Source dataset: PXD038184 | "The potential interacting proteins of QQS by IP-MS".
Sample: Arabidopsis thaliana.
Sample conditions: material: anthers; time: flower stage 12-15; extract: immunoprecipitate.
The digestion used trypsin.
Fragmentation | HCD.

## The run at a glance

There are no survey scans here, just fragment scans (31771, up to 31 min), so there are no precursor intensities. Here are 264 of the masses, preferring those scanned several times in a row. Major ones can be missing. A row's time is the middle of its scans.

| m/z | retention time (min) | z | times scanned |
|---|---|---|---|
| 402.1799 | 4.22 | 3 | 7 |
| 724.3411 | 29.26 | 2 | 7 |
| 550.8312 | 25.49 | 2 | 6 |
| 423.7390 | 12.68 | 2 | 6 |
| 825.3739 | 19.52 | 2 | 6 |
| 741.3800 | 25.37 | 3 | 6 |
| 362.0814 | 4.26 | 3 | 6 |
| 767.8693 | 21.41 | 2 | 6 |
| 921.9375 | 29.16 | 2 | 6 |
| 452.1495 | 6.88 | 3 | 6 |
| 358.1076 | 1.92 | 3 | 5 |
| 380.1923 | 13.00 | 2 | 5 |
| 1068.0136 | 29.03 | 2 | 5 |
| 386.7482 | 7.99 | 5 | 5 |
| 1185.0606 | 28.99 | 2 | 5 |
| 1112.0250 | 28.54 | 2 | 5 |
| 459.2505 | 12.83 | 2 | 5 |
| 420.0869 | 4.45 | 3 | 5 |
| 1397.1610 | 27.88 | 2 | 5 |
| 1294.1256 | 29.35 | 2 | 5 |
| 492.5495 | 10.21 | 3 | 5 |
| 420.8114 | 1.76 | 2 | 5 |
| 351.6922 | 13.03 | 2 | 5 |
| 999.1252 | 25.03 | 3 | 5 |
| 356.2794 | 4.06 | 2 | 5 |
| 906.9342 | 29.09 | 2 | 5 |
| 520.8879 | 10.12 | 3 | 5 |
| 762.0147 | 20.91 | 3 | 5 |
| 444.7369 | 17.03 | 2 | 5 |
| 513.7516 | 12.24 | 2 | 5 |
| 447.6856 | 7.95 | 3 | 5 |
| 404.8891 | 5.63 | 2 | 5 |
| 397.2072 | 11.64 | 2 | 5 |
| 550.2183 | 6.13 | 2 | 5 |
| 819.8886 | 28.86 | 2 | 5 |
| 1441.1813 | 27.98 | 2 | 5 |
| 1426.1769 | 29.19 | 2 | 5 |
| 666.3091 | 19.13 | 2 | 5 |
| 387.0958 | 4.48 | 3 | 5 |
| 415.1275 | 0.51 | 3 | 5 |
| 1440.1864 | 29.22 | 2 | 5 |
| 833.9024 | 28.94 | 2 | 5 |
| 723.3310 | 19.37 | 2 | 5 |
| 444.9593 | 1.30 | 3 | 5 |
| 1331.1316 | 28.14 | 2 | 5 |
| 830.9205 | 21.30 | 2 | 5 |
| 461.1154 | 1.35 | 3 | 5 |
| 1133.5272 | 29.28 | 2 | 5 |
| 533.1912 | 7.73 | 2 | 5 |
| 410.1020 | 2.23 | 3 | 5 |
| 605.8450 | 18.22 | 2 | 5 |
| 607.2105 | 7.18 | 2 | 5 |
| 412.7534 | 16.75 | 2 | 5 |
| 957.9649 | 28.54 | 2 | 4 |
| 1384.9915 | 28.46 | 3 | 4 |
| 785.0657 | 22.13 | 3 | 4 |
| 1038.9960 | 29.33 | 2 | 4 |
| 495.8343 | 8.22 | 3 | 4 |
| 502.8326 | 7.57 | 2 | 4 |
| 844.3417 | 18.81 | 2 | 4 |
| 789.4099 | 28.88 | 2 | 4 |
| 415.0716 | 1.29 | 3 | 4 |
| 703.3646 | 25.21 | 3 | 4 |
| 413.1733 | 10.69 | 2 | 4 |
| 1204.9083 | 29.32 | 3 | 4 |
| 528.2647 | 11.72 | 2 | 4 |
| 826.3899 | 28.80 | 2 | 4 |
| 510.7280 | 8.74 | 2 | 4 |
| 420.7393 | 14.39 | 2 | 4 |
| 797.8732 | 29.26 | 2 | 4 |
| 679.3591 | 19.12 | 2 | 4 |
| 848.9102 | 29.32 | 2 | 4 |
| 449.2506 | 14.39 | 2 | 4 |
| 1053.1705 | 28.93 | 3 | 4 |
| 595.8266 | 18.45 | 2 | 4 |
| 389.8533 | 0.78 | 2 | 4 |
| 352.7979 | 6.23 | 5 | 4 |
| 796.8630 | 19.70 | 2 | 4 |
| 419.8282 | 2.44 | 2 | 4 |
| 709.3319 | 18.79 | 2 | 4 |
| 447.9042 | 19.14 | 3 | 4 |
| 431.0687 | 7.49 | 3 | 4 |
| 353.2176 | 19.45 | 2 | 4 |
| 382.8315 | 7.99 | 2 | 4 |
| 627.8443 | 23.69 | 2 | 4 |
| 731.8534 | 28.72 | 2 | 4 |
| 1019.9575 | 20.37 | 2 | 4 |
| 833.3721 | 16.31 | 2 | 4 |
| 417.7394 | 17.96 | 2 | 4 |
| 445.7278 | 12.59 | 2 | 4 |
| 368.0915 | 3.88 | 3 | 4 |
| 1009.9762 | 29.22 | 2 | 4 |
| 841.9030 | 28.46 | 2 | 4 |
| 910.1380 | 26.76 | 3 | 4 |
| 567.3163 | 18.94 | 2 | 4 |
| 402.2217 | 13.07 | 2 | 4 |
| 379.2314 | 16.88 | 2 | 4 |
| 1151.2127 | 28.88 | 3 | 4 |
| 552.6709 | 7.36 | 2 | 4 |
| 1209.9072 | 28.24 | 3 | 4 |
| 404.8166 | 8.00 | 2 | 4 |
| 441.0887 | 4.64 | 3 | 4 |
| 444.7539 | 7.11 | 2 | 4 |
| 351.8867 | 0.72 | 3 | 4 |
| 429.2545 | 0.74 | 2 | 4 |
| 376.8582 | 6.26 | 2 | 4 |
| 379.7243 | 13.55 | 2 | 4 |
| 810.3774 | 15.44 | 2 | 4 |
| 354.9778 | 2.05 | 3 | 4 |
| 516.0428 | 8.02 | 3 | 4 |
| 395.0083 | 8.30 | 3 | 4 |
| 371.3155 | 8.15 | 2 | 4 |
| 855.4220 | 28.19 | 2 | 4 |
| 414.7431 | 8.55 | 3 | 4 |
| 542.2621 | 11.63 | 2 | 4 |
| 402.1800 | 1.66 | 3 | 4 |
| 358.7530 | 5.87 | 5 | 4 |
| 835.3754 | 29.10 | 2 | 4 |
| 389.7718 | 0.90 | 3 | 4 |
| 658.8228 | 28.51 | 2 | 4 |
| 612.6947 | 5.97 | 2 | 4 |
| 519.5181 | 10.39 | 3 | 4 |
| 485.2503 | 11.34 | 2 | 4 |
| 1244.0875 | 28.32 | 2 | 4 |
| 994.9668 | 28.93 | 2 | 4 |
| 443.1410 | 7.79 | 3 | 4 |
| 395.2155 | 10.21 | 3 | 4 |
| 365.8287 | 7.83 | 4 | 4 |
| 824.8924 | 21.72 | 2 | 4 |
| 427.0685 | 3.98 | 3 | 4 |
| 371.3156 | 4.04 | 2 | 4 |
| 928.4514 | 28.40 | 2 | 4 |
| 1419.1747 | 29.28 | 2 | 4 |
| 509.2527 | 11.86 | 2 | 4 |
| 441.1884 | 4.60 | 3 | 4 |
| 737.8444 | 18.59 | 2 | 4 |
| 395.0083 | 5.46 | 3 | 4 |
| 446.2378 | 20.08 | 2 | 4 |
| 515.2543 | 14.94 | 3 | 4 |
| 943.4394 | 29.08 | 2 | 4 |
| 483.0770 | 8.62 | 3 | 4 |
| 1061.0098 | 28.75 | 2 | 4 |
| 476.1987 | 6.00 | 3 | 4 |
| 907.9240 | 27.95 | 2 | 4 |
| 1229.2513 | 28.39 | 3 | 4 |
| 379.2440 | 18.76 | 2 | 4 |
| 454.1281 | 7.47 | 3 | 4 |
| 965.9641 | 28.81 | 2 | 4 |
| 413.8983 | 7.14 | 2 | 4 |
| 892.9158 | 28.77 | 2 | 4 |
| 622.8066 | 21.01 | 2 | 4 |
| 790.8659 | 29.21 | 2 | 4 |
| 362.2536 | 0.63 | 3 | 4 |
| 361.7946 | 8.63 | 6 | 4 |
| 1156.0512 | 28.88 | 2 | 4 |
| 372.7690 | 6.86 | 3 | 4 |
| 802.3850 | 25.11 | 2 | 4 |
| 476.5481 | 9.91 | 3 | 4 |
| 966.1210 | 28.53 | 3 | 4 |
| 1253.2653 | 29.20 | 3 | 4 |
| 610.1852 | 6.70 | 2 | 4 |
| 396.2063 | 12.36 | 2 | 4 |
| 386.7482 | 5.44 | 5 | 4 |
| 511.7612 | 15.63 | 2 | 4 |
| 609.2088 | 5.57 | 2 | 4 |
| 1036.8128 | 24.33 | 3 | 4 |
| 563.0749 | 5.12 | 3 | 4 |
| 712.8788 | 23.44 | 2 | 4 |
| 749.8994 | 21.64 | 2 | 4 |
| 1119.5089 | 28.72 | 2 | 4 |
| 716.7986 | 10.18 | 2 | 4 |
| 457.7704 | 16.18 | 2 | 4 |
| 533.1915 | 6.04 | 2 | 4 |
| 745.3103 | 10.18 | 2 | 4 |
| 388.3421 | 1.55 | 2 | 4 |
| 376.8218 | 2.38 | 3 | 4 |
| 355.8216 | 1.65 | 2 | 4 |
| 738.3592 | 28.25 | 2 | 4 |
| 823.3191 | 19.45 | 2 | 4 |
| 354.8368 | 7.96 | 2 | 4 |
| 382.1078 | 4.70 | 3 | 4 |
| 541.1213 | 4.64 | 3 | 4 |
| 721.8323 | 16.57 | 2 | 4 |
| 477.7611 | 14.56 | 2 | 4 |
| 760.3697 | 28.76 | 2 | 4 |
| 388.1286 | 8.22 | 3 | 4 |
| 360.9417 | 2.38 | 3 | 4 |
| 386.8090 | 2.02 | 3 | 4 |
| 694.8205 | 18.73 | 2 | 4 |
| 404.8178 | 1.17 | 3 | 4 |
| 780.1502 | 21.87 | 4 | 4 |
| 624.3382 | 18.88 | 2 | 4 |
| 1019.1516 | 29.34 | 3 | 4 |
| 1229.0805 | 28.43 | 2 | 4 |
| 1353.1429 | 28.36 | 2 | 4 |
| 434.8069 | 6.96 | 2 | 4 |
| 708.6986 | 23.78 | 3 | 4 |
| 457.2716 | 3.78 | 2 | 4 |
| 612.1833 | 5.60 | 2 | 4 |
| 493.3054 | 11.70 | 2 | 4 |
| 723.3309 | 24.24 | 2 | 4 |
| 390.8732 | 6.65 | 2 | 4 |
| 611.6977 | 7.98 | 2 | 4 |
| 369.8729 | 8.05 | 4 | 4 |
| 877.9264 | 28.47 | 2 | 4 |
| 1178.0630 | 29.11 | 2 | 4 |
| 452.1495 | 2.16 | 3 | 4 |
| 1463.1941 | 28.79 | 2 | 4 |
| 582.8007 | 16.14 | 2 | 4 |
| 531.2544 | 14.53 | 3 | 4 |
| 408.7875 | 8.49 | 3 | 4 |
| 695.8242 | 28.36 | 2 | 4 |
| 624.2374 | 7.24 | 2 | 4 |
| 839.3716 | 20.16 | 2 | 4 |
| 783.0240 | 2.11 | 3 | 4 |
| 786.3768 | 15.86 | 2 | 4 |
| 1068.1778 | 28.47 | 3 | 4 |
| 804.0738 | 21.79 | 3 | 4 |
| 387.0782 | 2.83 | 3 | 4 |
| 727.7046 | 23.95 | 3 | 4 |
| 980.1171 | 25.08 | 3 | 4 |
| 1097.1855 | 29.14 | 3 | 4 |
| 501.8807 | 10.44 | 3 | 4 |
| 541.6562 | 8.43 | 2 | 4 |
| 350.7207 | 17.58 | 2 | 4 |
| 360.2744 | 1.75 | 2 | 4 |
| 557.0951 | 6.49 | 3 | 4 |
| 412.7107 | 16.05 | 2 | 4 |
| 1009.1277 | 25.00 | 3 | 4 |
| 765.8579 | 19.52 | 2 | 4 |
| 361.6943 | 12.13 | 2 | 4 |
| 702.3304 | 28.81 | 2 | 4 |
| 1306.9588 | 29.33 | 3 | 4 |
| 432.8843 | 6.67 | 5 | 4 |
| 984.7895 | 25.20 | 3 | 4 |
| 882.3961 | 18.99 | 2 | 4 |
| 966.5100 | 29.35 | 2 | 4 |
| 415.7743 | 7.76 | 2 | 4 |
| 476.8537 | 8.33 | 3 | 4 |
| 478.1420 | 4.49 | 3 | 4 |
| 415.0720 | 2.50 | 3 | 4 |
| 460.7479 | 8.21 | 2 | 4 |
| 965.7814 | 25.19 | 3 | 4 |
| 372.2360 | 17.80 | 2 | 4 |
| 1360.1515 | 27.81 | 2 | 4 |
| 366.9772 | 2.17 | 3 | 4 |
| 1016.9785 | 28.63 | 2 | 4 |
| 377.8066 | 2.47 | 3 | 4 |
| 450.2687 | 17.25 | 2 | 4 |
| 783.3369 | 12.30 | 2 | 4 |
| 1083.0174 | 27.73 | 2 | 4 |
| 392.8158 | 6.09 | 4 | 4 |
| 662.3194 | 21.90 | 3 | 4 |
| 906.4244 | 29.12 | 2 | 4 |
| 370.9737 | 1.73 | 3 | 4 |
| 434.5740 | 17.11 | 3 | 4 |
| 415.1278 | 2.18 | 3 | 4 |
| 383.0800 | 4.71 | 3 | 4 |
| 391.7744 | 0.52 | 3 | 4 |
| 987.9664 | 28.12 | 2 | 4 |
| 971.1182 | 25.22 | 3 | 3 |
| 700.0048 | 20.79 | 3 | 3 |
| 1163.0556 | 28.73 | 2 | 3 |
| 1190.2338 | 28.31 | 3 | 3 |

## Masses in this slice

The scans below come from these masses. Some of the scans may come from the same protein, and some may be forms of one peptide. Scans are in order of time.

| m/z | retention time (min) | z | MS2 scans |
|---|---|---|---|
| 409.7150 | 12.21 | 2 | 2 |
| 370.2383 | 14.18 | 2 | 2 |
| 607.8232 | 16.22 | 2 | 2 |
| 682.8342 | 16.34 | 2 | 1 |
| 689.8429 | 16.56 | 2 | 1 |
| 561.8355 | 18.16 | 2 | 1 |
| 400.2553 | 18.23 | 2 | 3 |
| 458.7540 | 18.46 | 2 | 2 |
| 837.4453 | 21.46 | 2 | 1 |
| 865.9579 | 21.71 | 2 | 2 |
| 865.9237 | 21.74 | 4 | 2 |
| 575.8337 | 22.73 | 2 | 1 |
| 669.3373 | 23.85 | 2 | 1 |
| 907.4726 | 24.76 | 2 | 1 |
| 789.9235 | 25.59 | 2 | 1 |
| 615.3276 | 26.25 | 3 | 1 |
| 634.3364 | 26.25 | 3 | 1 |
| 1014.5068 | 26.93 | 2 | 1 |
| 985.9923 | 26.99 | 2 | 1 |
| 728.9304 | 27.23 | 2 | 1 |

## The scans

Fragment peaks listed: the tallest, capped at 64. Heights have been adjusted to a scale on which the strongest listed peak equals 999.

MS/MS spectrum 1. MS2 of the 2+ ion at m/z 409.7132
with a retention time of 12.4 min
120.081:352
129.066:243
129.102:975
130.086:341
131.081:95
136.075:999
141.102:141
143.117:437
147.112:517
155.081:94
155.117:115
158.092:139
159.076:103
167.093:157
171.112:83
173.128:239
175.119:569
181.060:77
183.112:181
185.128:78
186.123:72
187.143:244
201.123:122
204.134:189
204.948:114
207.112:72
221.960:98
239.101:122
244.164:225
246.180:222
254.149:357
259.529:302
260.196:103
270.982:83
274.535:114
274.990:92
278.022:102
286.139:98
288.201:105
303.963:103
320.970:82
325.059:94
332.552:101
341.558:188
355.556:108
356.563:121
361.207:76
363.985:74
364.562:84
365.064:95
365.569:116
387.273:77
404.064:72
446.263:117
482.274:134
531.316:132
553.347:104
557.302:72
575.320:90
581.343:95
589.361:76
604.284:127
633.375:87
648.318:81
Hits: {"TVE[Carbamidomethyl]LDGK": "speculative, 10%", "VTEQDVK": "speculative, 10%", "TVELD[Carbamidomethyl]GK": "speculative, 10%", "[Carbamidomethyl]-TVELDGK": "speculative, 5%", "other": "fair, 65%"}
Peak labels (top candidate):
| m/z | ion |
|---|---|
| 129.102 | y1-H2O |
| 147.112 | y1 |
| 130.086 | y1-NH3 |
| 173.128 | a2 |
| 204.134 | y2 |
| 183.112 | b2-H2O |
| 201.123 | b2 |
| 186.123 | y2-H2O |

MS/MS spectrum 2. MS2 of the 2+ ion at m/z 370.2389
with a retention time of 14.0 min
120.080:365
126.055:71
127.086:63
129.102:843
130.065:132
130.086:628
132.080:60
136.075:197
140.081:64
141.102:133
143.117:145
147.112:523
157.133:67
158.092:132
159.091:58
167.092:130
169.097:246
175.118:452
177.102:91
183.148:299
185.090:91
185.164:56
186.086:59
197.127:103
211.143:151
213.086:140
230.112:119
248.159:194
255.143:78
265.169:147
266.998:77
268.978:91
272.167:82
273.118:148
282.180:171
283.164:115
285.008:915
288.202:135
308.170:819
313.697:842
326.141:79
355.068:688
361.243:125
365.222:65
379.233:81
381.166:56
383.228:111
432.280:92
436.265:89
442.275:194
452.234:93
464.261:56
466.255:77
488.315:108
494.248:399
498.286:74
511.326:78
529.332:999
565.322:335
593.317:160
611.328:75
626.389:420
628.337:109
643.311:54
Hits: {"IPPALTK": "firm, 99%"}
Peak labels:
| m/z | ion |
|---|---|
| 529.332 | y5 |
| 129.102 | y1-H2O |
| 313.697 | y6 2+ |
| 130.086 | y1-NH3 |
| 147.112 | y1 |
| 626.389 | y6 |
| 183.148 | a2 |
| 248.159 | y2 |
| 282.180 | internal-PAL |
| 211.143 | b2 |
| 265.169 | y5 2+ |
| 361.243 | y3 |
| 383.228 | internal-PALT |
| 432.280 | y4 |
| 379.233 | b4 |
| 511.326 | y5-H2O |

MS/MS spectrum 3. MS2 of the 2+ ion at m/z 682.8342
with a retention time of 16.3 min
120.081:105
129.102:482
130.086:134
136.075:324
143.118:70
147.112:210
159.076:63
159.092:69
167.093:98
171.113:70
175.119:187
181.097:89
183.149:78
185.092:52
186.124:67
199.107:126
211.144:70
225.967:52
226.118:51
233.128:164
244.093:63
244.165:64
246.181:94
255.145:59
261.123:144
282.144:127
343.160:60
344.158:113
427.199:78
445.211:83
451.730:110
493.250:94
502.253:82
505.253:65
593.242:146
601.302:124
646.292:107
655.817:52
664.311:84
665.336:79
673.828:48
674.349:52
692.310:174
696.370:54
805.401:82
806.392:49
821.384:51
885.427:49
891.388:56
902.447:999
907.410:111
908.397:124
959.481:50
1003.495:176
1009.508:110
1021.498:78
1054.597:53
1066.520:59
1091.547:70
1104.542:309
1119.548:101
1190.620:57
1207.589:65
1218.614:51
Hits: {"YPTTPIVC[Carbamidomethyl]SGNR": "firm, 99%"}
Peak labels:
| m/z | ion |
|---|---|
| 902.447 | y8 |
| 136.075 | Imm-Y |
| 1104.542 | y10 |
| 175.119 | y1 |
| 1003.495 | y9 |
| 692.310 | y6 |
| 233.128 | a2 |
| 593.242 | y5 |
| 261.123 | b2 |
| 199.107 | internal-PT |
| 601.302 | y11 2+ |
| 344.158 | b3-H2O |
| 451.730 | y8 2+ |
| 493.250 | y9-H2O 2+ |
| 181.097 | internal-PT-H2O |
| 445.211 | b4-H2O |
| 805.401 | y7 |
| 502.253 | y9 2+ |
| 183.149 | internal-PI-CO |
| 171.113 | internal-PT-CO |
| 211.144 | internal-PI |
| 885.427 | y8-NH3 |
| 673.828 | parent-H2O 2+ |

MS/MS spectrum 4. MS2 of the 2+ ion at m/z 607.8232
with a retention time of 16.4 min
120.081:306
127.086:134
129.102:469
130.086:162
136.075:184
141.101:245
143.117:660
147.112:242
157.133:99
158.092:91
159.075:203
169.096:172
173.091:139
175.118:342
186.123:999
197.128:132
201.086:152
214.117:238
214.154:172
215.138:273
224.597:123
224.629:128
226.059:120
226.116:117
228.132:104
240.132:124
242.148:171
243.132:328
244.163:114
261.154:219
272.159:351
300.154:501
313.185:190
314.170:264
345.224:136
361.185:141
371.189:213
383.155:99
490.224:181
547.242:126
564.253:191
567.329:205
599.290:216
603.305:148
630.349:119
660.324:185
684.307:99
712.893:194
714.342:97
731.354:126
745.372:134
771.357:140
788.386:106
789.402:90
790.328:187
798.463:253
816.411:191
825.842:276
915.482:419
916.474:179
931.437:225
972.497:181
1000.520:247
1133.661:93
Hits: {"LE[Carbamidomethyl]AIQINDNK": "tentative, 40%", "[Carbamidomethyl]-LEAIQINDNK": "speculative, 30%", "other": "speculative, 30%"}
These differ only in where the modification sits.
Peak labels (top candidate):
| m/z | ion |
|---|---|
| 300.154 | b2 |
| 129.102 | y1-H2O |
| 915.482 | y8 |
| 272.159 | a2 |
| 147.112 | y1 |
| 261.154 | y2 |
| 371.189 | b3 |
| 490.224 | y4 |
| 130.086 | y1-NH3 |
| 603.305 | y5 |
| 731.354 | y6 |
| 714.342 | y6-NH3 |

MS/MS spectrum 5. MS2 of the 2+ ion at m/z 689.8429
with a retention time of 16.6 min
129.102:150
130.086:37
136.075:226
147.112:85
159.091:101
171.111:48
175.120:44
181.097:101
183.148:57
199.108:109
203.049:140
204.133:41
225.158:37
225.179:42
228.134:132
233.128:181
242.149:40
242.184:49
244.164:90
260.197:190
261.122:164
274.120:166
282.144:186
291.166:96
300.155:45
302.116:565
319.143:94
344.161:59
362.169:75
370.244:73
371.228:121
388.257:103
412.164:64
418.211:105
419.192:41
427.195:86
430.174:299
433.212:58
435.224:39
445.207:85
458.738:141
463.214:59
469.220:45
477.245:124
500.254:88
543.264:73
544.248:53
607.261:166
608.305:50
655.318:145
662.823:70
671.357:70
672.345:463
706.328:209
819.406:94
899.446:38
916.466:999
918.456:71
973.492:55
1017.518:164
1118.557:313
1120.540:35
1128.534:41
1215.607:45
Compared with scan 3, the neutral mass is about 14.02 Da heavier. Shared peaks include scan 3's b2 and y1. Shifted by that mass, divided by the ion's charge: scan 3's y5 to 607.261, y6 to 706.328, y7 to 819.406, y8 to 916.466, y8 2+ to 458.738.
Hits: {"YPTTPIVC[Propionamide]SGNR": "good, 90%"}
Peak labels:
| m/z | ion |
|---|---|
| 916.466 | y8 |
| 1118.557 | y10 |
| 136.075 | Imm-Y |
| 706.328 | y6 |
| 282.144 | internal-PTT-H2O |
| 233.128 | a2 |
| 607.261 | y5 |
| 274.120 | internal-VC[Propionamide] |
| 261.122 | b2 |
| 1017.518 | y9 |
| 458.738 | y8 2+ |
| 199.108 | internal-PT |
| 181.097 | internal-PT-H2O |
| 819.406 | y7 |
| 500.254 | y9-H2O 2+ |
| 445.207 | b4-H2O |
| 362.169 | b3 |
| 463.214 | b4 |
| 344.161 | b3-H2O |
| 433.212 | y4 |
| 608.305 | y11 2+ |
| 171.111 | internal-PT-CO |
| 300.155 | internal-PTT |
| 1215.607 | y11 |
| 175.120 | y1 |
| 435.224 | a4 |
| 899.446 | y8-NH3 |

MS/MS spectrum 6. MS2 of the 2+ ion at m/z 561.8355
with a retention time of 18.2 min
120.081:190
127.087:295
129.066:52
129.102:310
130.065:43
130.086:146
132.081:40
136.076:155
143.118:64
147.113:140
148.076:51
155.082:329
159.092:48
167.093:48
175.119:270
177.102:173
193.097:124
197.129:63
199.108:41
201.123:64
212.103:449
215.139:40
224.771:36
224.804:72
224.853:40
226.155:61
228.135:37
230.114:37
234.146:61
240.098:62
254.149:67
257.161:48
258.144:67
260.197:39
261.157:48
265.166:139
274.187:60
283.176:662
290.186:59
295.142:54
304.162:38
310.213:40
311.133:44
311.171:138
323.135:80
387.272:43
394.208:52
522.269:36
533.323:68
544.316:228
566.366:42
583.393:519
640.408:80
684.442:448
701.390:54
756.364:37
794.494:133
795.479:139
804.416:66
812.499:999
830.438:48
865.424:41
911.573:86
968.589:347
Hits: {"GPGVQTPVIVR": "firm, 99%"}
Peak labels:
| m/z | ion |
|---|---|
| 812.499 | y7 |
| 283.176 | a4 |
| 583.393 | y5 |
| 212.103 | b3 |
| 684.442 | y6 |
| 968.589 | y9 |
| 155.082 | b2 |
| 127.087 | a2 |
| 175.119 | y1 |
| 795.479 | y7-NH3 |
| 311.171 | b4 |
| 794.494 | y7-H2O |
| 911.573 | y8 |
| 533.323 | y10 2+ |
| 254.149 | internal-PGV |
| 197.129 | internal-PV |
| 274.187 | y2 |
| 257.161 | y2-NH3 |
| 387.272 | y3 |
| 566.366 | y5-NH3 |
| 199.108 | internal-TP |
| 310.213 | internal-PVI |
| 228.135 | internal-VQ |
| 230.114 | internal-QT |
| 522.269 | b6-H2O |

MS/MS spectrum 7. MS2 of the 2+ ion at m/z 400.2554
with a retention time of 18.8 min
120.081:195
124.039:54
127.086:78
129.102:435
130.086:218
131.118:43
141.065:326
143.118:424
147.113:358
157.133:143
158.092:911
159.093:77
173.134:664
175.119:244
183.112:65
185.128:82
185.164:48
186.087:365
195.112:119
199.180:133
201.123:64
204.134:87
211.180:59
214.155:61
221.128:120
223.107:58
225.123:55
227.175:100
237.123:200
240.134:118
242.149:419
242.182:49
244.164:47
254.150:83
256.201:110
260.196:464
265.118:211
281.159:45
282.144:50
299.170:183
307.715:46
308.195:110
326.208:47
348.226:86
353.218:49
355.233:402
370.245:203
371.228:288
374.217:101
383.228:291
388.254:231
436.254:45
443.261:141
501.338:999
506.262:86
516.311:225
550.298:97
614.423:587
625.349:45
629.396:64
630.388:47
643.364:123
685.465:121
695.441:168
Hits: {"NALLQIK": "firm, 99%"}
Peak labels:
| m/z | ion |
|---|---|
| 501.338 | y4 |
| 158.092 | a2 |
| 614.423 | y5 |
| 260.196 | y2 |
| 129.102 | y1-H2O |
| 355.233 | internal-LLQ |
| 186.087 | b2 |
| 147.113 | y1 |
| 371.228 | y3-NH3 |
| 388.254 | y3 |
| 130.086 | y1-NH3 |
| 370.245 | y3-H2O |
| 299.170 | b3 |
| 685.465 | y6 |
| 282.144 | b3-NH3 |
| 307.715 | y5 2+ |
| 281.159 | b3-H2O |

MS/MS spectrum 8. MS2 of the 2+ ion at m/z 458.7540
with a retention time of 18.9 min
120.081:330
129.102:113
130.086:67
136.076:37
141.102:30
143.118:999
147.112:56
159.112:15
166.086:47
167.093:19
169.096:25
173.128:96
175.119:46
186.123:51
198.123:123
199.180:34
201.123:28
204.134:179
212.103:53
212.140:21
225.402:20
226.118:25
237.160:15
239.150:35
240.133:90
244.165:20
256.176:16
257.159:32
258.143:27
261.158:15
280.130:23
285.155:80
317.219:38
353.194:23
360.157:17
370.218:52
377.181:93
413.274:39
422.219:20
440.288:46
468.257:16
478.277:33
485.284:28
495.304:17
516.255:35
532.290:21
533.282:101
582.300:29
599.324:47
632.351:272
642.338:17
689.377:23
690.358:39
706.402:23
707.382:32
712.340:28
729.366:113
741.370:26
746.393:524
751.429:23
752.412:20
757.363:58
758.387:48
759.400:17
Hits: {"[Carbamidomethyl]-LNVRPNF": "good, 90%"}
Peak labels:
| m/z | ion |
|---|---|
| 143.118 | a1 |
| 746.393 | y6 |
| 120.081 | Imm-F |
| 632.351 | y5 |
| 729.366 | y6-NH3 |
| 533.282 | y4 |
| 377.181 | y3 |
| 285.155 | b2 |
| 212.103 | internal-PN |
| 370.218 | internal-NVR |
| 166.086 | y1 |
| 516.255 | y4-NH3 |
| 257.159 | a2 |
| 280.130 | y2 |
| 360.157 | y3-NH3 |
| 256.176 | internal-VR |

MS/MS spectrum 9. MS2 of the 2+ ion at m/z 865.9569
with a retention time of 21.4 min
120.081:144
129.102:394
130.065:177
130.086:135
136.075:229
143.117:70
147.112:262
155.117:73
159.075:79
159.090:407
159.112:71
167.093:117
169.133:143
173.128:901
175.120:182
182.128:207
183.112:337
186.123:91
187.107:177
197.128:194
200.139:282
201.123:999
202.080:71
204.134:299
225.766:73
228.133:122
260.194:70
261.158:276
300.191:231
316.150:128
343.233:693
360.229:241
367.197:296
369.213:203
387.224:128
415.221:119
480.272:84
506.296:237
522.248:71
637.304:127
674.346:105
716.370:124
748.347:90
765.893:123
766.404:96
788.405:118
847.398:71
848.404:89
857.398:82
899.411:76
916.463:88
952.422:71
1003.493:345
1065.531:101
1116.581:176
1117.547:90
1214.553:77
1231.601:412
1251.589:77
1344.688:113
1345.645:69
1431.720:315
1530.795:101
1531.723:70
Hits: {"SIVSLDLSQNH[Carbamidomethyl]IYGK": "fair, 75%", "other": "speculative, 25%"}
Peak labels:
| m/z | ion |
|---|---|
| 201.123 | b2 |
| 173.128 | a2 |
| 1231.601 | y10 |
| 129.102 | y1-H2O |
| 1003.493 | y8 |
| 183.112 | b2-H2O |
| 1431.720 | y12 |
| 204.134 | y2 |
| 367.197 | y3 |
| 147.112 | y1 |
| 300.191 | b3 |
| 136.075 | Imm-Y |
| 369.213 | b4-H2O |
| 187.107 | y2-NH3 |
| 1116.581 | y9 |
| 130.086 | y1-NH3 |
| 316.150 | internal-SLD |
| 387.224 | b4 |
| 716.370 | y12 2+ |
| 765.893 | y13 2+ |
| 415.221 | internal-VSLD |
| 788.405 | y6 |
| 1344.688 | y11 |
| 674.346 | b12-NH3 2+ |
| 1530.795 | y13 |
| 186.123 | y2-H2O |
| 916.463 | y7 |

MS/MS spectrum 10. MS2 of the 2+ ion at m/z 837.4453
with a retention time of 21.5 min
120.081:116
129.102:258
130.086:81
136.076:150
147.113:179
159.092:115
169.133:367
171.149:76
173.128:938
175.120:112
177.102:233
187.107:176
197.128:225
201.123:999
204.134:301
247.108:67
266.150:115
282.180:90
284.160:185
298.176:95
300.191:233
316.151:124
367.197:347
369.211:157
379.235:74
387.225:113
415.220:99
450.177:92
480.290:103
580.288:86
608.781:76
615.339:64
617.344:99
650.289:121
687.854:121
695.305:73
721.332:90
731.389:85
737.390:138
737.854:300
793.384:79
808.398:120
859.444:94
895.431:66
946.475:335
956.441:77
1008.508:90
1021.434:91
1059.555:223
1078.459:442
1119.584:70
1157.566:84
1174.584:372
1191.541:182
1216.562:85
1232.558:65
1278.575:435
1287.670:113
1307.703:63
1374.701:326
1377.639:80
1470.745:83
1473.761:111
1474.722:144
Hits: {"SIVSLDLSQNHIYGK": "firm, 99%"}
Peak labels:
| m/z | ion |
|---|---|
| 201.123 | b2 |
| 173.128 | a2 |
| 1174.584 | y10 |
| 367.197 | y3 |
| 946.475 | y8 |
| 1374.701 | y12 |
| 204.134 | y2 |
| 129.102 | y1-H2O |
| 300.191 | b3 |
| 1059.555 | y9 |
| 147.113 | y1 |
| 187.107 | y2-NH3 |
| 369.211 | b4-H2O |
| 136.076 | Imm-Y |
| 737.390 | y13 2+ |
| 316.151 | internal-SLD |
| 687.854 | y12 2+ |
| 387.225 | b4 |
| 1287.670 | y11 |
| 1473.761 | y13 |
| 617.344 | y5 |
| 415.220 | internal-VSLD |
| 859.444 | y7 |
| 282.180 | b3-H2O |
| 731.389 | y6 |
| 1157.566 | y10-NH3 |
| 1470.745 | b13 |
| 130.086 | y1-NH3 |
| 615.339 | b6 |
| 1307.703 | b12 |

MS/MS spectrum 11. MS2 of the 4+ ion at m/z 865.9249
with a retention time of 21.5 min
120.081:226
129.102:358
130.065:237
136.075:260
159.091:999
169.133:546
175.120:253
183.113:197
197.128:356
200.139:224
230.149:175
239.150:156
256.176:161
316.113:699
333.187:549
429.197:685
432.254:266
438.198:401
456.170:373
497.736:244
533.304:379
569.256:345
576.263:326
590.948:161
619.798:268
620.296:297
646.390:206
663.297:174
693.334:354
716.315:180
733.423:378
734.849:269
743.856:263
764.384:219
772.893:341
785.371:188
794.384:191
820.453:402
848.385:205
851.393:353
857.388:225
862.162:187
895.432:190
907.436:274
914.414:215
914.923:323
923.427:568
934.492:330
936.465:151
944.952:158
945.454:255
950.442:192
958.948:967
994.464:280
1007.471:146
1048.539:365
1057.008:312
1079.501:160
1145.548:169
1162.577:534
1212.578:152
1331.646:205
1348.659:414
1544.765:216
Hits: {"VRPSSAH[Carbamidomethyl]DSPFFTTNSGAPVWNNNSSLTVGTR": "tentative, 45%", "VRPSSAHD[Carbamidomethyl]SPFFTTNSGAPVWNNNSSLTVGTR": "speculative, 25%", "other": "speculative, 30%"}
These differ only in where the modification sits.
Peak labels (top candidate):
| m/z | ion |
|---|---|
| 159.091 | Imm-W |
| 958.948 | b18 2+ |
| 923.427 | b17 2+ |
| 333.187 | y3 |
| 169.133 | internal-PV-CO |
| 1162.577 | y11 |
| 1348.659 | y12 |
| 820.453 | y8 |
| 533.304 | y5 |
| 733.423 | y7 |
| 1048.539 | y10 |
| 197.128 | internal-PV |
| 693.334 | b12 2+ |
| 851.393 | b15 2+ |
| 772.893 | y14 2+ |
| 934.492 | y9 |
| 914.923 | b17-NH3 2+ |
| 1057.008 | b20 2+ |
| 620.296 | b11 2+ M+1 |
| 994.464 | b9 |
| 907.436 | b8 |
| 734.849 | b13-H2O 2+ |
| 619.798 | b11 2+ |
| 432.254 | y4 |
| 743.856 | b13 2+ |
| 175.120 | y1 |
| 497.736 | b9 2+ |
| 120.081 | b2-NH3 2+ |
| 764.384 | y14-NH3 2+ |
| 1544.765 | y14 |
| 914.414 | b17-H2O 2+ |
| 646.390 | y6 |
| 1331.646 | y12-NH3 |
| 950.442 | b18-NH3 2+ |
| 794.384 | b14 2+ |
| 785.371 | b14-H2O 2+ |
| 1145.548 | y11-NH3 |
| 256.176 | b2 |
| 239.150 | b2-NH3 |
| 1007.471 | b19 2+ |

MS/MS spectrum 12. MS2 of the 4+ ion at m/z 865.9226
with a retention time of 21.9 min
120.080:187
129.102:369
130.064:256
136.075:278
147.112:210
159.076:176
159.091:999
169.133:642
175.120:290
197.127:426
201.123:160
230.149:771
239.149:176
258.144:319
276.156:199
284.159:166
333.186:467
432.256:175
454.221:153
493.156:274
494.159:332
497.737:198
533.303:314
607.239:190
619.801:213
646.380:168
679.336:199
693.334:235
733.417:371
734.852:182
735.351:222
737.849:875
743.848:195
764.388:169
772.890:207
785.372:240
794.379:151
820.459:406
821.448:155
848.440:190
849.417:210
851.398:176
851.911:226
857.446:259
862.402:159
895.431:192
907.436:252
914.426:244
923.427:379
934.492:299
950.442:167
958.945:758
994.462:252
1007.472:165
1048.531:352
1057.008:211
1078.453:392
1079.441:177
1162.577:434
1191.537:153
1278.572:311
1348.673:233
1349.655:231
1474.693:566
Hits: {"VRPSSAH[Carbamidomethyl]DSPFFTTNSGAPVWNNNSSLTVGTR": "tentative, 45%", "VRPSSAHD[Carbamidomethyl]SPFFTTNSGAPVWNNNSSLTVGTR": "speculative, 20%", "other": "speculative, 35%"}
These differ only in where the modification sits.
Peak labels (top candidate):
| m/z | ion |
|---|---|
| 159.091 | Imm-W |
| 958.945 | b18 2+ |
| 169.133 | internal-PV-CO |
| 333.186 | y3 |
| 1162.577 | y11 |
| 197.127 | internal-PV |
| 820.459 | y8 |
| 923.427 | b17 2+ |
| 733.417 | y7 |
| 1048.531 | y10 |
| 258.144 | internal-TVG |
| 533.303 | y5 |
| 934.492 | y9 |
| 175.120 | y1 |
| 907.436 | b8 |
| 994.462 | b9 |
| 914.426 | b17-H2O 2+ |
| 785.372 | b14-H2O 2+ |
| 693.334 | b12 2+ |
| 1348.673 | y12 |
| 735.351 | b13-NH3 2+ |
| 619.801 | b11 2+ |
| 1057.008 | b20 2+ |
| 772.890 | y14 2+ |
| 497.737 | b9 2+ |
| 743.848 | b13 2+ |
| 120.080 | b2-NH3 2+ |
| 734.852 | b13-H2O 2+ |
| 159.076 | internal-SA |
| 851.398 | b15 2+ |
| 239.149 | b2-NH3 |
| 432.256 | y4 |
| 764.388 | y14-NH3 2+ |
| 646.380 | y6 |
| 950.442 | b18-NH3 2+ |
| 1007.472 | b19 2+ |
| 201.123 | internal-SL |
| 454.221 | b8 2+ |
| 794.379 | b14 2+ |

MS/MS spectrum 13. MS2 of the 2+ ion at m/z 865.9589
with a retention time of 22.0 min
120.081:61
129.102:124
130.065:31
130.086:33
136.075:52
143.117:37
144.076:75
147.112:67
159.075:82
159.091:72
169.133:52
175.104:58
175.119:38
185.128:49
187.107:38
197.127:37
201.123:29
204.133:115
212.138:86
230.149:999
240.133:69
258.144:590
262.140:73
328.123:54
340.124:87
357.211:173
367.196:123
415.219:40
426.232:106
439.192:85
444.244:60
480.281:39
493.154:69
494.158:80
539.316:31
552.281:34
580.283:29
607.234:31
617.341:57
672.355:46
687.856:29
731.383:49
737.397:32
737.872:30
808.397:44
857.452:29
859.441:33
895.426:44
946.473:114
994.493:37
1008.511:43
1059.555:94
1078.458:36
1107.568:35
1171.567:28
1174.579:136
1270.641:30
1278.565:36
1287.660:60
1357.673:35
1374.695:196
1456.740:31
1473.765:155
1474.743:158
Relative to scan 10, the neutral mass is about 57.03 Da heavier. The peaks in common include scan 10's y7, y8, y9, y10, y11, y12, y12 2+ and y13. Shifted by that mass: scan 10's b2 to 258.144, b3 to 357.211, b4 to 444.244, b6 to 672.355.
Hits: {"[Carbamidomethyl]-SIVSLDLSQNHIYGK": "fair, 70%", "other": "speculative, 30%"}
Peak labels:
| m/z | ion |
|---|---|
| 230.149 | a2 |
| 258.144 | b2 |
| 1374.695 | y12 |
| 357.211 | b3 |
| 1473.765 | y13 |
| 1174.579 | y10 |
| 129.102 | y1-H2O |
| 367.196 | y3 |
| 204.133 | y2 |
| 946.473 | y8 |
| 426.232 | b4-H2O |
| 1059.555 | y9 |
| 240.133 | b2-H2O |
| 147.112 | y1 |
| 1287.660 | y11 |
| 444.244 | b4 |
| 617.341 | y5 |
| 136.075 | Imm-Y |
| 731.383 | y6 |
| 672.355 | b6 |
| 415.219 | internal-VSLD |
| 480.281 | y4 |
| 187.107 | y2-NH3 |
| 1357.673 | y12-NH3 |
| 859.441 | y7 |
| 130.086 | y1-NH3 |
| 1456.740 | y13-NH3 |
| 539.316 | b5-H2O |
| 1270.641 | y11-NH3 |
| 687.856 | y12 2+ |
| 201.123 | internal-SL |

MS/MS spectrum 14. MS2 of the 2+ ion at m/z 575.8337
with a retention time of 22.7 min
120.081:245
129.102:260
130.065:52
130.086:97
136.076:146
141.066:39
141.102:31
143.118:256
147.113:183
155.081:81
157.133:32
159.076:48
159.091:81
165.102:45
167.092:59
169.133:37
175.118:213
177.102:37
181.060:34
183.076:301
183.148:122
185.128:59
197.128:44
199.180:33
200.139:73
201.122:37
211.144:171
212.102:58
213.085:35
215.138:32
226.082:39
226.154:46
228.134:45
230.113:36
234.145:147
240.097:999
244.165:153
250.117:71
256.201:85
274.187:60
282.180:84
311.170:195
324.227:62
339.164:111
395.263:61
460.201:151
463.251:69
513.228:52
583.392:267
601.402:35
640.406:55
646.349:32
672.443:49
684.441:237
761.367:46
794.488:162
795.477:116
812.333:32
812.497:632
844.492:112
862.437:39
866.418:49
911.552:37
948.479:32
Relative to scan 6, this peptide measures about 28.00 Da heavier. The peaks in common include scan 6's y1, y2, y5, y6 and y7. Shifted by that mass: scan 6's b2 to 183.076, b3 to 240.097, b4 to 339.164.
Hits: {"[Formyl]-GPGVQTPVIVR": "good, 85%", "other": "speculative, 15%"}
Peak labels:
| m/z | ion |
|---|---|
| 240.097 | b3 |
| 812.497 | y7 |
| 183.076 | b2 |
| 583.392 | y5 |
| 684.441 | y6 |
| 175.118 | y1 |
| 311.170 | a4 |
| 794.488 | y7-H2O |
| 795.477 | y7-NH3 |
| 339.164 | b4 |
| 155.081 | a2 |
| 200.139 | internal-VQ-CO |
| 274.187 | y2 |
| 212.102 | a3 |
| 228.134 | internal-VQ |
| 197.128 | internal-PV |
| 169.133 | internal-PV-CO |
| 230.113 | internal-QT |

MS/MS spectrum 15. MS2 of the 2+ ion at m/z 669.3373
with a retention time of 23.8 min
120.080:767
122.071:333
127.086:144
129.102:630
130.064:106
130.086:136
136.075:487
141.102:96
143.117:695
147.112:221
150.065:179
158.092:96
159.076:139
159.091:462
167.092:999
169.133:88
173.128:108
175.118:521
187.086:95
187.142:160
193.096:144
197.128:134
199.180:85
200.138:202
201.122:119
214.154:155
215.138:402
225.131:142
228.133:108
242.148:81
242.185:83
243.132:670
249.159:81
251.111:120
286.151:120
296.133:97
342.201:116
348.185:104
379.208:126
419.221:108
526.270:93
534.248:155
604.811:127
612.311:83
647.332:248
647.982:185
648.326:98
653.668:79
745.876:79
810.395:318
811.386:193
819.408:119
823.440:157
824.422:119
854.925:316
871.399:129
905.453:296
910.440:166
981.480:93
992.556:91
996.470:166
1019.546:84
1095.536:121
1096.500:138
Hits: {"LEVWYIDANSK": "firm, 99%"}
Peak labels:
| m/z | ion |
|---|---|
| 243.132 | b2 |
| 129.102 | y1-H2O |
| 136.075 | Imm-Y |
| 159.091 | Imm-W |
| 215.138 | a2 |
| 810.395 | y7 |
| 647.332 | y6 |
| 147.112 | y1 |
| 996.470 | y8 |
| 534.248 | y5 |
| 130.086 | y1-NH3 |
| 1095.536 | y9 |
| 342.201 | b3 |
| 419.221 | y4 |
| 348.185 | y3 |

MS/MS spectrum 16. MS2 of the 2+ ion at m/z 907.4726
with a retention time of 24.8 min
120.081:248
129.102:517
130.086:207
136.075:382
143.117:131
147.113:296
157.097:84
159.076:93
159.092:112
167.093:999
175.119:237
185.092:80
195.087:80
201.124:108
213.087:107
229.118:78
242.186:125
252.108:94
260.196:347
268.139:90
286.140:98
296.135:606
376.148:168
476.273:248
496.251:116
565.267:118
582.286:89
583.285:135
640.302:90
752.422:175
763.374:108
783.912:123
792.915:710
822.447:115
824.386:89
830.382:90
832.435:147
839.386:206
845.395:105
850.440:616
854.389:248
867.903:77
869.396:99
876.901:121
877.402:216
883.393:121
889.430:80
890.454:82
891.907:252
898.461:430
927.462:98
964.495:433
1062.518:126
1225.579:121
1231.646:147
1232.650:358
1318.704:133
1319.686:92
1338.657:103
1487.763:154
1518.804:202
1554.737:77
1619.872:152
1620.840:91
Hits: {"H[Carbamidomethyl]TSLSGPIPDYISELK": "good, 85%", "other": "speculative, 15%"}
Peak labels:
| m/z | ion |
|---|---|
| 167.093 | a1 |
| 850.440 | b8 |
| 296.135 | b2 |
| 129.102 | y1-H2O |
| 964.495 | y8 |
| 898.461 | parent-H2O 2+ |
| 136.075 | Imm-Y |
| 260.196 | y2 |
| 147.113 | y1 |
| 476.273 | y4 |
| 130.086 | y1-NH3 |
| 1518.804 | y14 |
| 752.422 | y6 |
| 376.148 | internal-PDY |
| 1619.872 | y15 |
| 832.435 | b8-H2O |
| 1231.646 | y11 |
| 583.285 | b5 |
| 1318.704 | y12 |
| 1062.518 | b10 |
| 242.186 | y2-H2O |
| 1225.579 | b11 |
| 565.267 | b5-H2O |
| 496.251 | b4 |
| 822.447 | a8 |
| 201.124 | internal-SL |
| 213.087 | internal-PD |
| 1338.657 | b12 |
| 268.139 | a2 |
| 640.302 | b6 |
| 185.092 | internal-PD-CO |
| 1554.737 | b14 |

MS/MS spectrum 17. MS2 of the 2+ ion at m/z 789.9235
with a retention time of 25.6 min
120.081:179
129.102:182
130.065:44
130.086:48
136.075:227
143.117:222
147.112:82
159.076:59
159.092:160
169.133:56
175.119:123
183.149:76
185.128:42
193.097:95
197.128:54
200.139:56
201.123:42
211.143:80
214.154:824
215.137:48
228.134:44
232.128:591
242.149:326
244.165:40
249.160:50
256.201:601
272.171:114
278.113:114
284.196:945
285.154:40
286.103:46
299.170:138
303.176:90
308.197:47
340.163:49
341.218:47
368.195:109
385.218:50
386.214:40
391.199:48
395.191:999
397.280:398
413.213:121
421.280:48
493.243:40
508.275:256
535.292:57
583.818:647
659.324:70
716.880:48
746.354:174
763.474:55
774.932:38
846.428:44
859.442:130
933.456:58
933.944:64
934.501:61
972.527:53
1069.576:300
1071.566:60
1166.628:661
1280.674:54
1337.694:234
Hits: {"[Carbamidomethyl]-ALGNPPLLSSWNPR": "fair, 65%", "other": "speculative, 35%"}
Peak labels:
| m/z | ion |
|---|---|
| 214.154 | a2 |
| 1166.628 | y10 |
| 583.818 | y10 2+ |
| 242.149 | b2 |
| 1069.576 | y9 |
| 1337.694 | y12 |
| 746.354 | y6 |
| 159.092 | Imm-W |
| 299.170 | b3 |
| 859.442 | y7 |
| 175.119 | y1 |
| 413.213 | b4 |
| 272.171 | y2 |
| 659.324 | y5 |
| 535.292 | y9 2+ |
| 1280.674 | y11 |
| 972.527 | y8 |
| 385.218 | a4 |
| 716.880 | y13-H2O 2+ |
| 421.280 | internal-PPLL |
| 308.197 | internal-PPL |
| 285.154 | internal-LGN |
| 386.214 | y3 |
| 493.243 | b5-NH3 |

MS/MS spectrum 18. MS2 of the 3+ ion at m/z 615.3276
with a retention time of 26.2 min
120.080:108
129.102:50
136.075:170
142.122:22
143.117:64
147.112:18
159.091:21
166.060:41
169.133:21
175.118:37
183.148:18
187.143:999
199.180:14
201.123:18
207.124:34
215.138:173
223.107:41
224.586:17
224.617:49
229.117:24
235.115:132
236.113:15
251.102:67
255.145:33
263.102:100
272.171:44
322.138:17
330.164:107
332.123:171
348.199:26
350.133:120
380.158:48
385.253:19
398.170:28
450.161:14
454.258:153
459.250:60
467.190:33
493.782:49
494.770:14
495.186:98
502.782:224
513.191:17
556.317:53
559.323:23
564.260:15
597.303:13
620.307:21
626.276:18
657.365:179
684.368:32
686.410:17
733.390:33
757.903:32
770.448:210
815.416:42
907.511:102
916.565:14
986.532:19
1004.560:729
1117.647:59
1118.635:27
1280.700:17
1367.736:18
Hits: {"TLDFSYLPHLTGNIPR": "firm, 99%"}
Peak labels:
| m/z | ion |
|---|---|
| 187.143 | a2 |
| 1004.560 | y9 |
| 502.782 | y9 2+ |
| 770.448 | y7 |
| 657.365 | y6 |
| 215.138 | b2 |
| 332.123 | internal-DFS-H2O |
| 136.075 | Imm-Y |
| 454.258 | y8 2+ |
| 350.133 | internal-DFS |
| 120.080 | Imm-F |
| 330.164 | b3 |
| 907.511 | y8 |
| 263.102 | internal-DF |
| 251.102 | internal-SY |
| 1117.647 | y10 |
| 556.317 | y5 |
| 493.782 | y9-H2O 2+ |
| 380.158 | internal-FSY-H2O |
| 272.171 | y2 |
| 815.416 | y14 2+ |
| 223.107 | internal-SY-CO |
| 175.118 | y1 |
| 255.145 | y2-NH3 |
| 757.903 | y13 2+ |
| 684.368 | y12 2+ |
| 398.170 | internal-FSY |
| 348.199 | internal-LPH |
| 229.117 | internal-LD |
| 559.323 | y10 2+ |
| 986.532 | y9-H2O |
| 385.253 | y3 |
| 201.123 | internal-LD-CO |
| 1367.736 | y12 |
| 513.191 | internal-DFSY |
| 1280.700 | y11 |
| 564.260 | b5 |

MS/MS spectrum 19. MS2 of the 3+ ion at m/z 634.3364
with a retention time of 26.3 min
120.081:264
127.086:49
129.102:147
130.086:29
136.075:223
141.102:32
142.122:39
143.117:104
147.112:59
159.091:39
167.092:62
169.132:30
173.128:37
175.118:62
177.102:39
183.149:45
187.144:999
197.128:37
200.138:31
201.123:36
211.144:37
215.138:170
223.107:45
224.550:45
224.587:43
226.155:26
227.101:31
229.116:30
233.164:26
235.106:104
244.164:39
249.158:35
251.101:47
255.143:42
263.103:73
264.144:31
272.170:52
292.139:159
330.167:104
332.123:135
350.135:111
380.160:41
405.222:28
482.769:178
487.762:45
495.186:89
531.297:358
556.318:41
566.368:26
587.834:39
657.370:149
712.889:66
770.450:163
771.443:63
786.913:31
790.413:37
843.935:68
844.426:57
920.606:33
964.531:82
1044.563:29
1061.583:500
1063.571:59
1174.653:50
Relative to scan 18, the neutral mass is about 57.03 Da heavier. Recurring here: scan 18's b2, b3, y1, y2, y5, y6 and y7. Shifted by that mass, divided by the ion's charge: scan 18's y8 to 964.531, y8 2+ to 482.769, y9 to 1061.583, y9 2+ to 531.297, y10 to 1174.653.
Hits: {"TLDFSYLPH[Carbamidomethyl]LTGNIPR": "good, 90%"}
Peak labels:
| m/z | ion |
|---|---|
| 187.144 | a2 |
| 1061.583 | y9 |
| 531.297 | y9 2+ |
| 120.081 | Imm-F |
| 136.075 | Imm-Y |
| 482.769 | y8 2+ |
| 215.138 | b2 |
| 770.450 | y7 |
| 292.139 | internal-PH[Carbamidomethyl] |
| 657.370 | y6 |
| 332.123 | internal-DFS-H2O |
| 350.135 | internal-DFS |
| 235.106 | internal-FS |
| 330.167 | b3 |
| 964.531 | y8 |
| 263.103 | internal-DF |
| 843.935 | y14 2+ |
| 712.889 | y12 2+ |
| 175.118 | y1 |
| 272.170 | y2 |
| 1174.653 | y10 |
| 251.101 | internal-SY |
| 223.107 | internal-SY-CO |
| 183.149 | internal-LP-CO |
| 255.143 | y2-NH3 |
| 556.318 | y5 |
| 587.834 | y10 2+ |
| 197.128 | b2-H2O |
| 211.144 | internal-LP |
| 201.123 | internal-LD-CO |
| 264.144 | internal-PH[Carbamidomethyl]-CO |
| 229.116 | internal-LD |
| 1044.563 | y9-NH3 |
| 405.222 | internal-LPH[Carbamidomethyl] |

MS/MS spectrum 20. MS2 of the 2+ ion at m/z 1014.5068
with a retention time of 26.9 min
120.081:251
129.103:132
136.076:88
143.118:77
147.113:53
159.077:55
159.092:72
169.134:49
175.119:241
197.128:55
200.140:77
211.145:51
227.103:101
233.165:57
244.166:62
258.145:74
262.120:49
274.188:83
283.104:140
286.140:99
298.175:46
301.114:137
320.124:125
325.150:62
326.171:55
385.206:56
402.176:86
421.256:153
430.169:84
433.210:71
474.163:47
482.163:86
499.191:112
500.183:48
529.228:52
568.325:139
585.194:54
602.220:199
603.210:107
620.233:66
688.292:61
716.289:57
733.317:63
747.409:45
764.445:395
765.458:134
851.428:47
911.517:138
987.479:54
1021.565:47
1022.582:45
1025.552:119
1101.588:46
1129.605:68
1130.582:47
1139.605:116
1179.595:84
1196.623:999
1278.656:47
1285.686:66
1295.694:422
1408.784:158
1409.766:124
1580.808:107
Hits: {"EGNFD[Carbamidomethyl]LVGNNFPVFFVR": "fair, 75%", "other": "speculative, 25%"}
Peak labels:
| m/z | ion |
|---|---|
| 1196.623 | y10 |
| 1295.694 | y11 |
| 764.445 | y6 |
| 120.081 | Imm-F |
| 175.119 | y1 |
| 602.220 | b5-H2O |
| 1408.784 | y12 |
| 421.256 | y3 |
| 283.104 | b3-H2O |
| 568.325 | y4 |
| 911.517 | y7 |
| 301.114 | b3 |
| 320.124 | internal-FD[Carbamidomethyl] |
| 1025.552 | y8 |
| 1139.605 | y9 |
| 603.210 | b5-NH3 |
| 286.140 | internal-D[Carbamidomethyl]L |
| 430.169 | b4-H2O |
| 1179.595 | y10-NH3 |
| 274.188 | y2 |
| 258.145 | internal-D[Carbamidomethyl]L-CO |
| 433.210 | internal-FD[Carbamidomethyl]L |
| 620.233 | b5 |
| 733.317 | b6 |
| 716.289 | b6-NH3 |
| 385.206 | internal-D[Carbamidomethyl]LV |
| 159.077 | a2 |
| 197.128 | internal-PV |
| 262.120 | internal-NF |
| 169.134 | internal-PV-CO |
| 1278.656 | y11-NH3 |

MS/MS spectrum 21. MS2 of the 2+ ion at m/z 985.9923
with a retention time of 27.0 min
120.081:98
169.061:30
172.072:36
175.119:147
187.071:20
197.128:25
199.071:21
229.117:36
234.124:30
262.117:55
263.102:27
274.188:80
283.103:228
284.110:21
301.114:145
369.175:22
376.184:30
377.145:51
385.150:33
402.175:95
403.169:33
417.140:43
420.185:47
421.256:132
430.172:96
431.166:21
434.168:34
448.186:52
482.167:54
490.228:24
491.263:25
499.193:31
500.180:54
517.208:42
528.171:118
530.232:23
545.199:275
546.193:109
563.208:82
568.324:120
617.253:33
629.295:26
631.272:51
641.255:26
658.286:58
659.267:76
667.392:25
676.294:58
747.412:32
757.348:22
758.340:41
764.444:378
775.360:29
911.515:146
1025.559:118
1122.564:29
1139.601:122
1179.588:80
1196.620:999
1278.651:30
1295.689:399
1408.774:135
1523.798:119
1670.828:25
Hits: {"EGNFDLVGNNFPVFFVR": "firm, 99%"}
Peak labels:
| m/z | ion |
|---|---|
| 1196.620 | y10 |
| 1295.689 | y11 |
| 764.444 | y6 |
| 545.199 | b5-H2O |
| 283.103 | b3-H2O |
| 175.119 | y1 |
| 911.515 | y7 |
| 301.114 | b3 |
| 1408.774 | y12 |
| 421.256 | y3 |
| 1139.601 | y9 |
| 568.324 | y4 |
| 1523.798 | y13 |
| 1025.559 | y8 |
| 120.081 | Imm-F |
| 430.172 | b4-H2O |
| 563.208 | b5 |
| 274.188 | y2 |
| 1179.588 | y10-NH3 |
| 659.267 | b6-NH3 |
| 676.294 | b6 |
| 658.286 | b6-H2O |
| 262.117 | internal-NF |
| 448.186 | b4 |
| 377.145 | internal-NFD |
| 420.185 | a4 |
| 758.340 | b7-NH3 |
| 172.072 | internal-GN |
| 229.117 | internal-DL |
| 434.168 | internal-GNFD |
| 747.412 | y6-NH3 |
| 169.061 | b2-H2O |
| 234.124 | internal-NF-CO |
| 376.184 | internal-FDL |
| 1278.651 | y11-NH3 |
| 1122.564 | y9-NH3 |
| 775.360 | b7 |
| 263.102 | internal-FD |
| 667.392 | y5 |
| 197.128 | internal-PV |
| 491.263 | internal-FPVF |
| 490.228 | internal-NFDL |
| 757.348 | b7-H2O |
| 187.071 | b2 |

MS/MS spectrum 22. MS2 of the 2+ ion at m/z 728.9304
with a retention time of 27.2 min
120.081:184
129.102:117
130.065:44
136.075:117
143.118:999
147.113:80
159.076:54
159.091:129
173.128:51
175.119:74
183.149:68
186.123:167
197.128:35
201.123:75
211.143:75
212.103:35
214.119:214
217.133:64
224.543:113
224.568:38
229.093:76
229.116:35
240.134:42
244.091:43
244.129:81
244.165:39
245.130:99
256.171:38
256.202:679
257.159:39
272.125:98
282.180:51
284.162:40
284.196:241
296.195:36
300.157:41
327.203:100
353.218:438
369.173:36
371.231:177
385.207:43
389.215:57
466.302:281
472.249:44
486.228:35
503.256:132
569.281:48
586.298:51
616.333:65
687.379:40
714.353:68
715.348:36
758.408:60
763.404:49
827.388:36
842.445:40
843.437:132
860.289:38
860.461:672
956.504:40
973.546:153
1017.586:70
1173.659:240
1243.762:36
Hits: {"[Carbamidomethyl]-ILSLLPFLNNQK": "fair, 70%", "other": "speculative, 30%"}
Peak labels:
| m/z | ion |
|---|---|
| 143.118 | a1 |
| 256.202 | a2 |
| 860.461 | y7 |
| 353.218 | b3-H2O |
| 466.302 | b4-H2O |
| 284.196 | b2 |
| 1173.659 | y10 |
| 120.081 | Imm-F |
| 371.231 | b3 |
| 973.546 | y8 |
| 843.437 | y7-NH3 |
| 503.256 | y4 |
| 129.102 | y1-H2O |
| 245.130 | internal-PF |
| 147.113 | y1 |
| 229.093 | internal-NN |
| 211.143 | internal-LP |
| 201.123 | internal-LS |
| 714.353 | internal-PFLNNQ |
| 183.149 | internal-LP-CO |
| 616.333 | y5 |
| 217.133 | internal-PF-CO |
| 389.215 | y3 |
| 586.298 | internal-PFLNN |
| 173.128 | internal-LS-CO |
| 763.404 | y6 |
| 257.159 | y2-H2O |
| 486.228 | y4-NH3 |

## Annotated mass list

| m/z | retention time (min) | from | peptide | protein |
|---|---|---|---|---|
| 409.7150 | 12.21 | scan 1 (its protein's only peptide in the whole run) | TVE[Carbamidomethyl]LDGK (only a guess) | RABE1D (or a close relative), if the peptide is right (rests on one peptide) |
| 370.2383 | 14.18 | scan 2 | IPPALTK | FLR1 |
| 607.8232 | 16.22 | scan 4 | LE[Carbamidomethyl]AIQINDNK (only a guess) | FLR1, if the peptide is right |
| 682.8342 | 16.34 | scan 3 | YPTTPIVC[Carbamidomethyl]SGNR | CAT1 |
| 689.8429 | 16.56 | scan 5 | YPTTPIVC[Propionamide]SGNR | CAT1 |
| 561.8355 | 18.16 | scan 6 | GPGVQTPVIVR | CAT1 |
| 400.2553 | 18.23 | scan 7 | NALLQIK | FLR1 |
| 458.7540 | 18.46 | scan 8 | [Carbamidomethyl]-LNVRPNF | CAT1 |
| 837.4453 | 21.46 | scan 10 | SIVSLDLSQNHIYGK | FLR1 |
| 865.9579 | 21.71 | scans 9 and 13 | SIVSLDLSQNH[Carbamidomethyl]IYGK (uncertain) | FLR1, if the peptide is right |
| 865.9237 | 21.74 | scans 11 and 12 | VRPSSAH[Carbamidomethyl]DSPFFTTNSGAPVWNNNSSLTVGTR (only a guess) | CAT1, if the peptide is right |
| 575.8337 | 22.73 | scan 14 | [Formyl]-GPGVQTPVIVR | CAT1 |
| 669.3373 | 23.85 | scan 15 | LEVWYIDANSK | VLN3 |
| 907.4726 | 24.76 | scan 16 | H[Carbamidomethyl]TSLSGPIPDYISELK | FLR1 |
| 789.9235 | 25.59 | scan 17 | [Carbamidomethyl]-ALGNPPLLSSWNPR (uncertain) | FLR1, if the peptide is right |
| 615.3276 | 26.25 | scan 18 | TLDFSYLPHLTGNIPR | FLR1 |
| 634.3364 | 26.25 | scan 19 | TLDFSYLPH[Carbamidomethyl]LTGNIPR | FLR1 |
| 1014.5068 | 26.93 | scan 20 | EGNFD[Carbamidomethyl]LVGNNFPVFFVR (uncertain) | CAT1, if the peptide is right |
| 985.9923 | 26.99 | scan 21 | EGNFDLVGNNFPVFFVR | CAT1 |
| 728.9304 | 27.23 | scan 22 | [Carbamidomethyl]-ILSLLPFLNNQK (uncertain) | rps18, if the peptide is right |

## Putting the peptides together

- Scans 2, 7, 10, 16, 18 and 19: 5 peptides of Leucine-rich repeat protein FLOR 1 (FLR1, Q9LH52). These scans cover residues 30-36, 94-109, 124-139 and 259-280 of its 325 residues. Scans 4, 9, 13 and 17 may belong here too.
- Scans 3, 5, 6, 8, 14 and 21: 4 peptides of Catalase-1 (CAT1, Q96528). These scans cover residues 92-102, 130-146, 406-417 and 486-492 of its 492 residues. Scans 11, 12 and 20 may belong here too.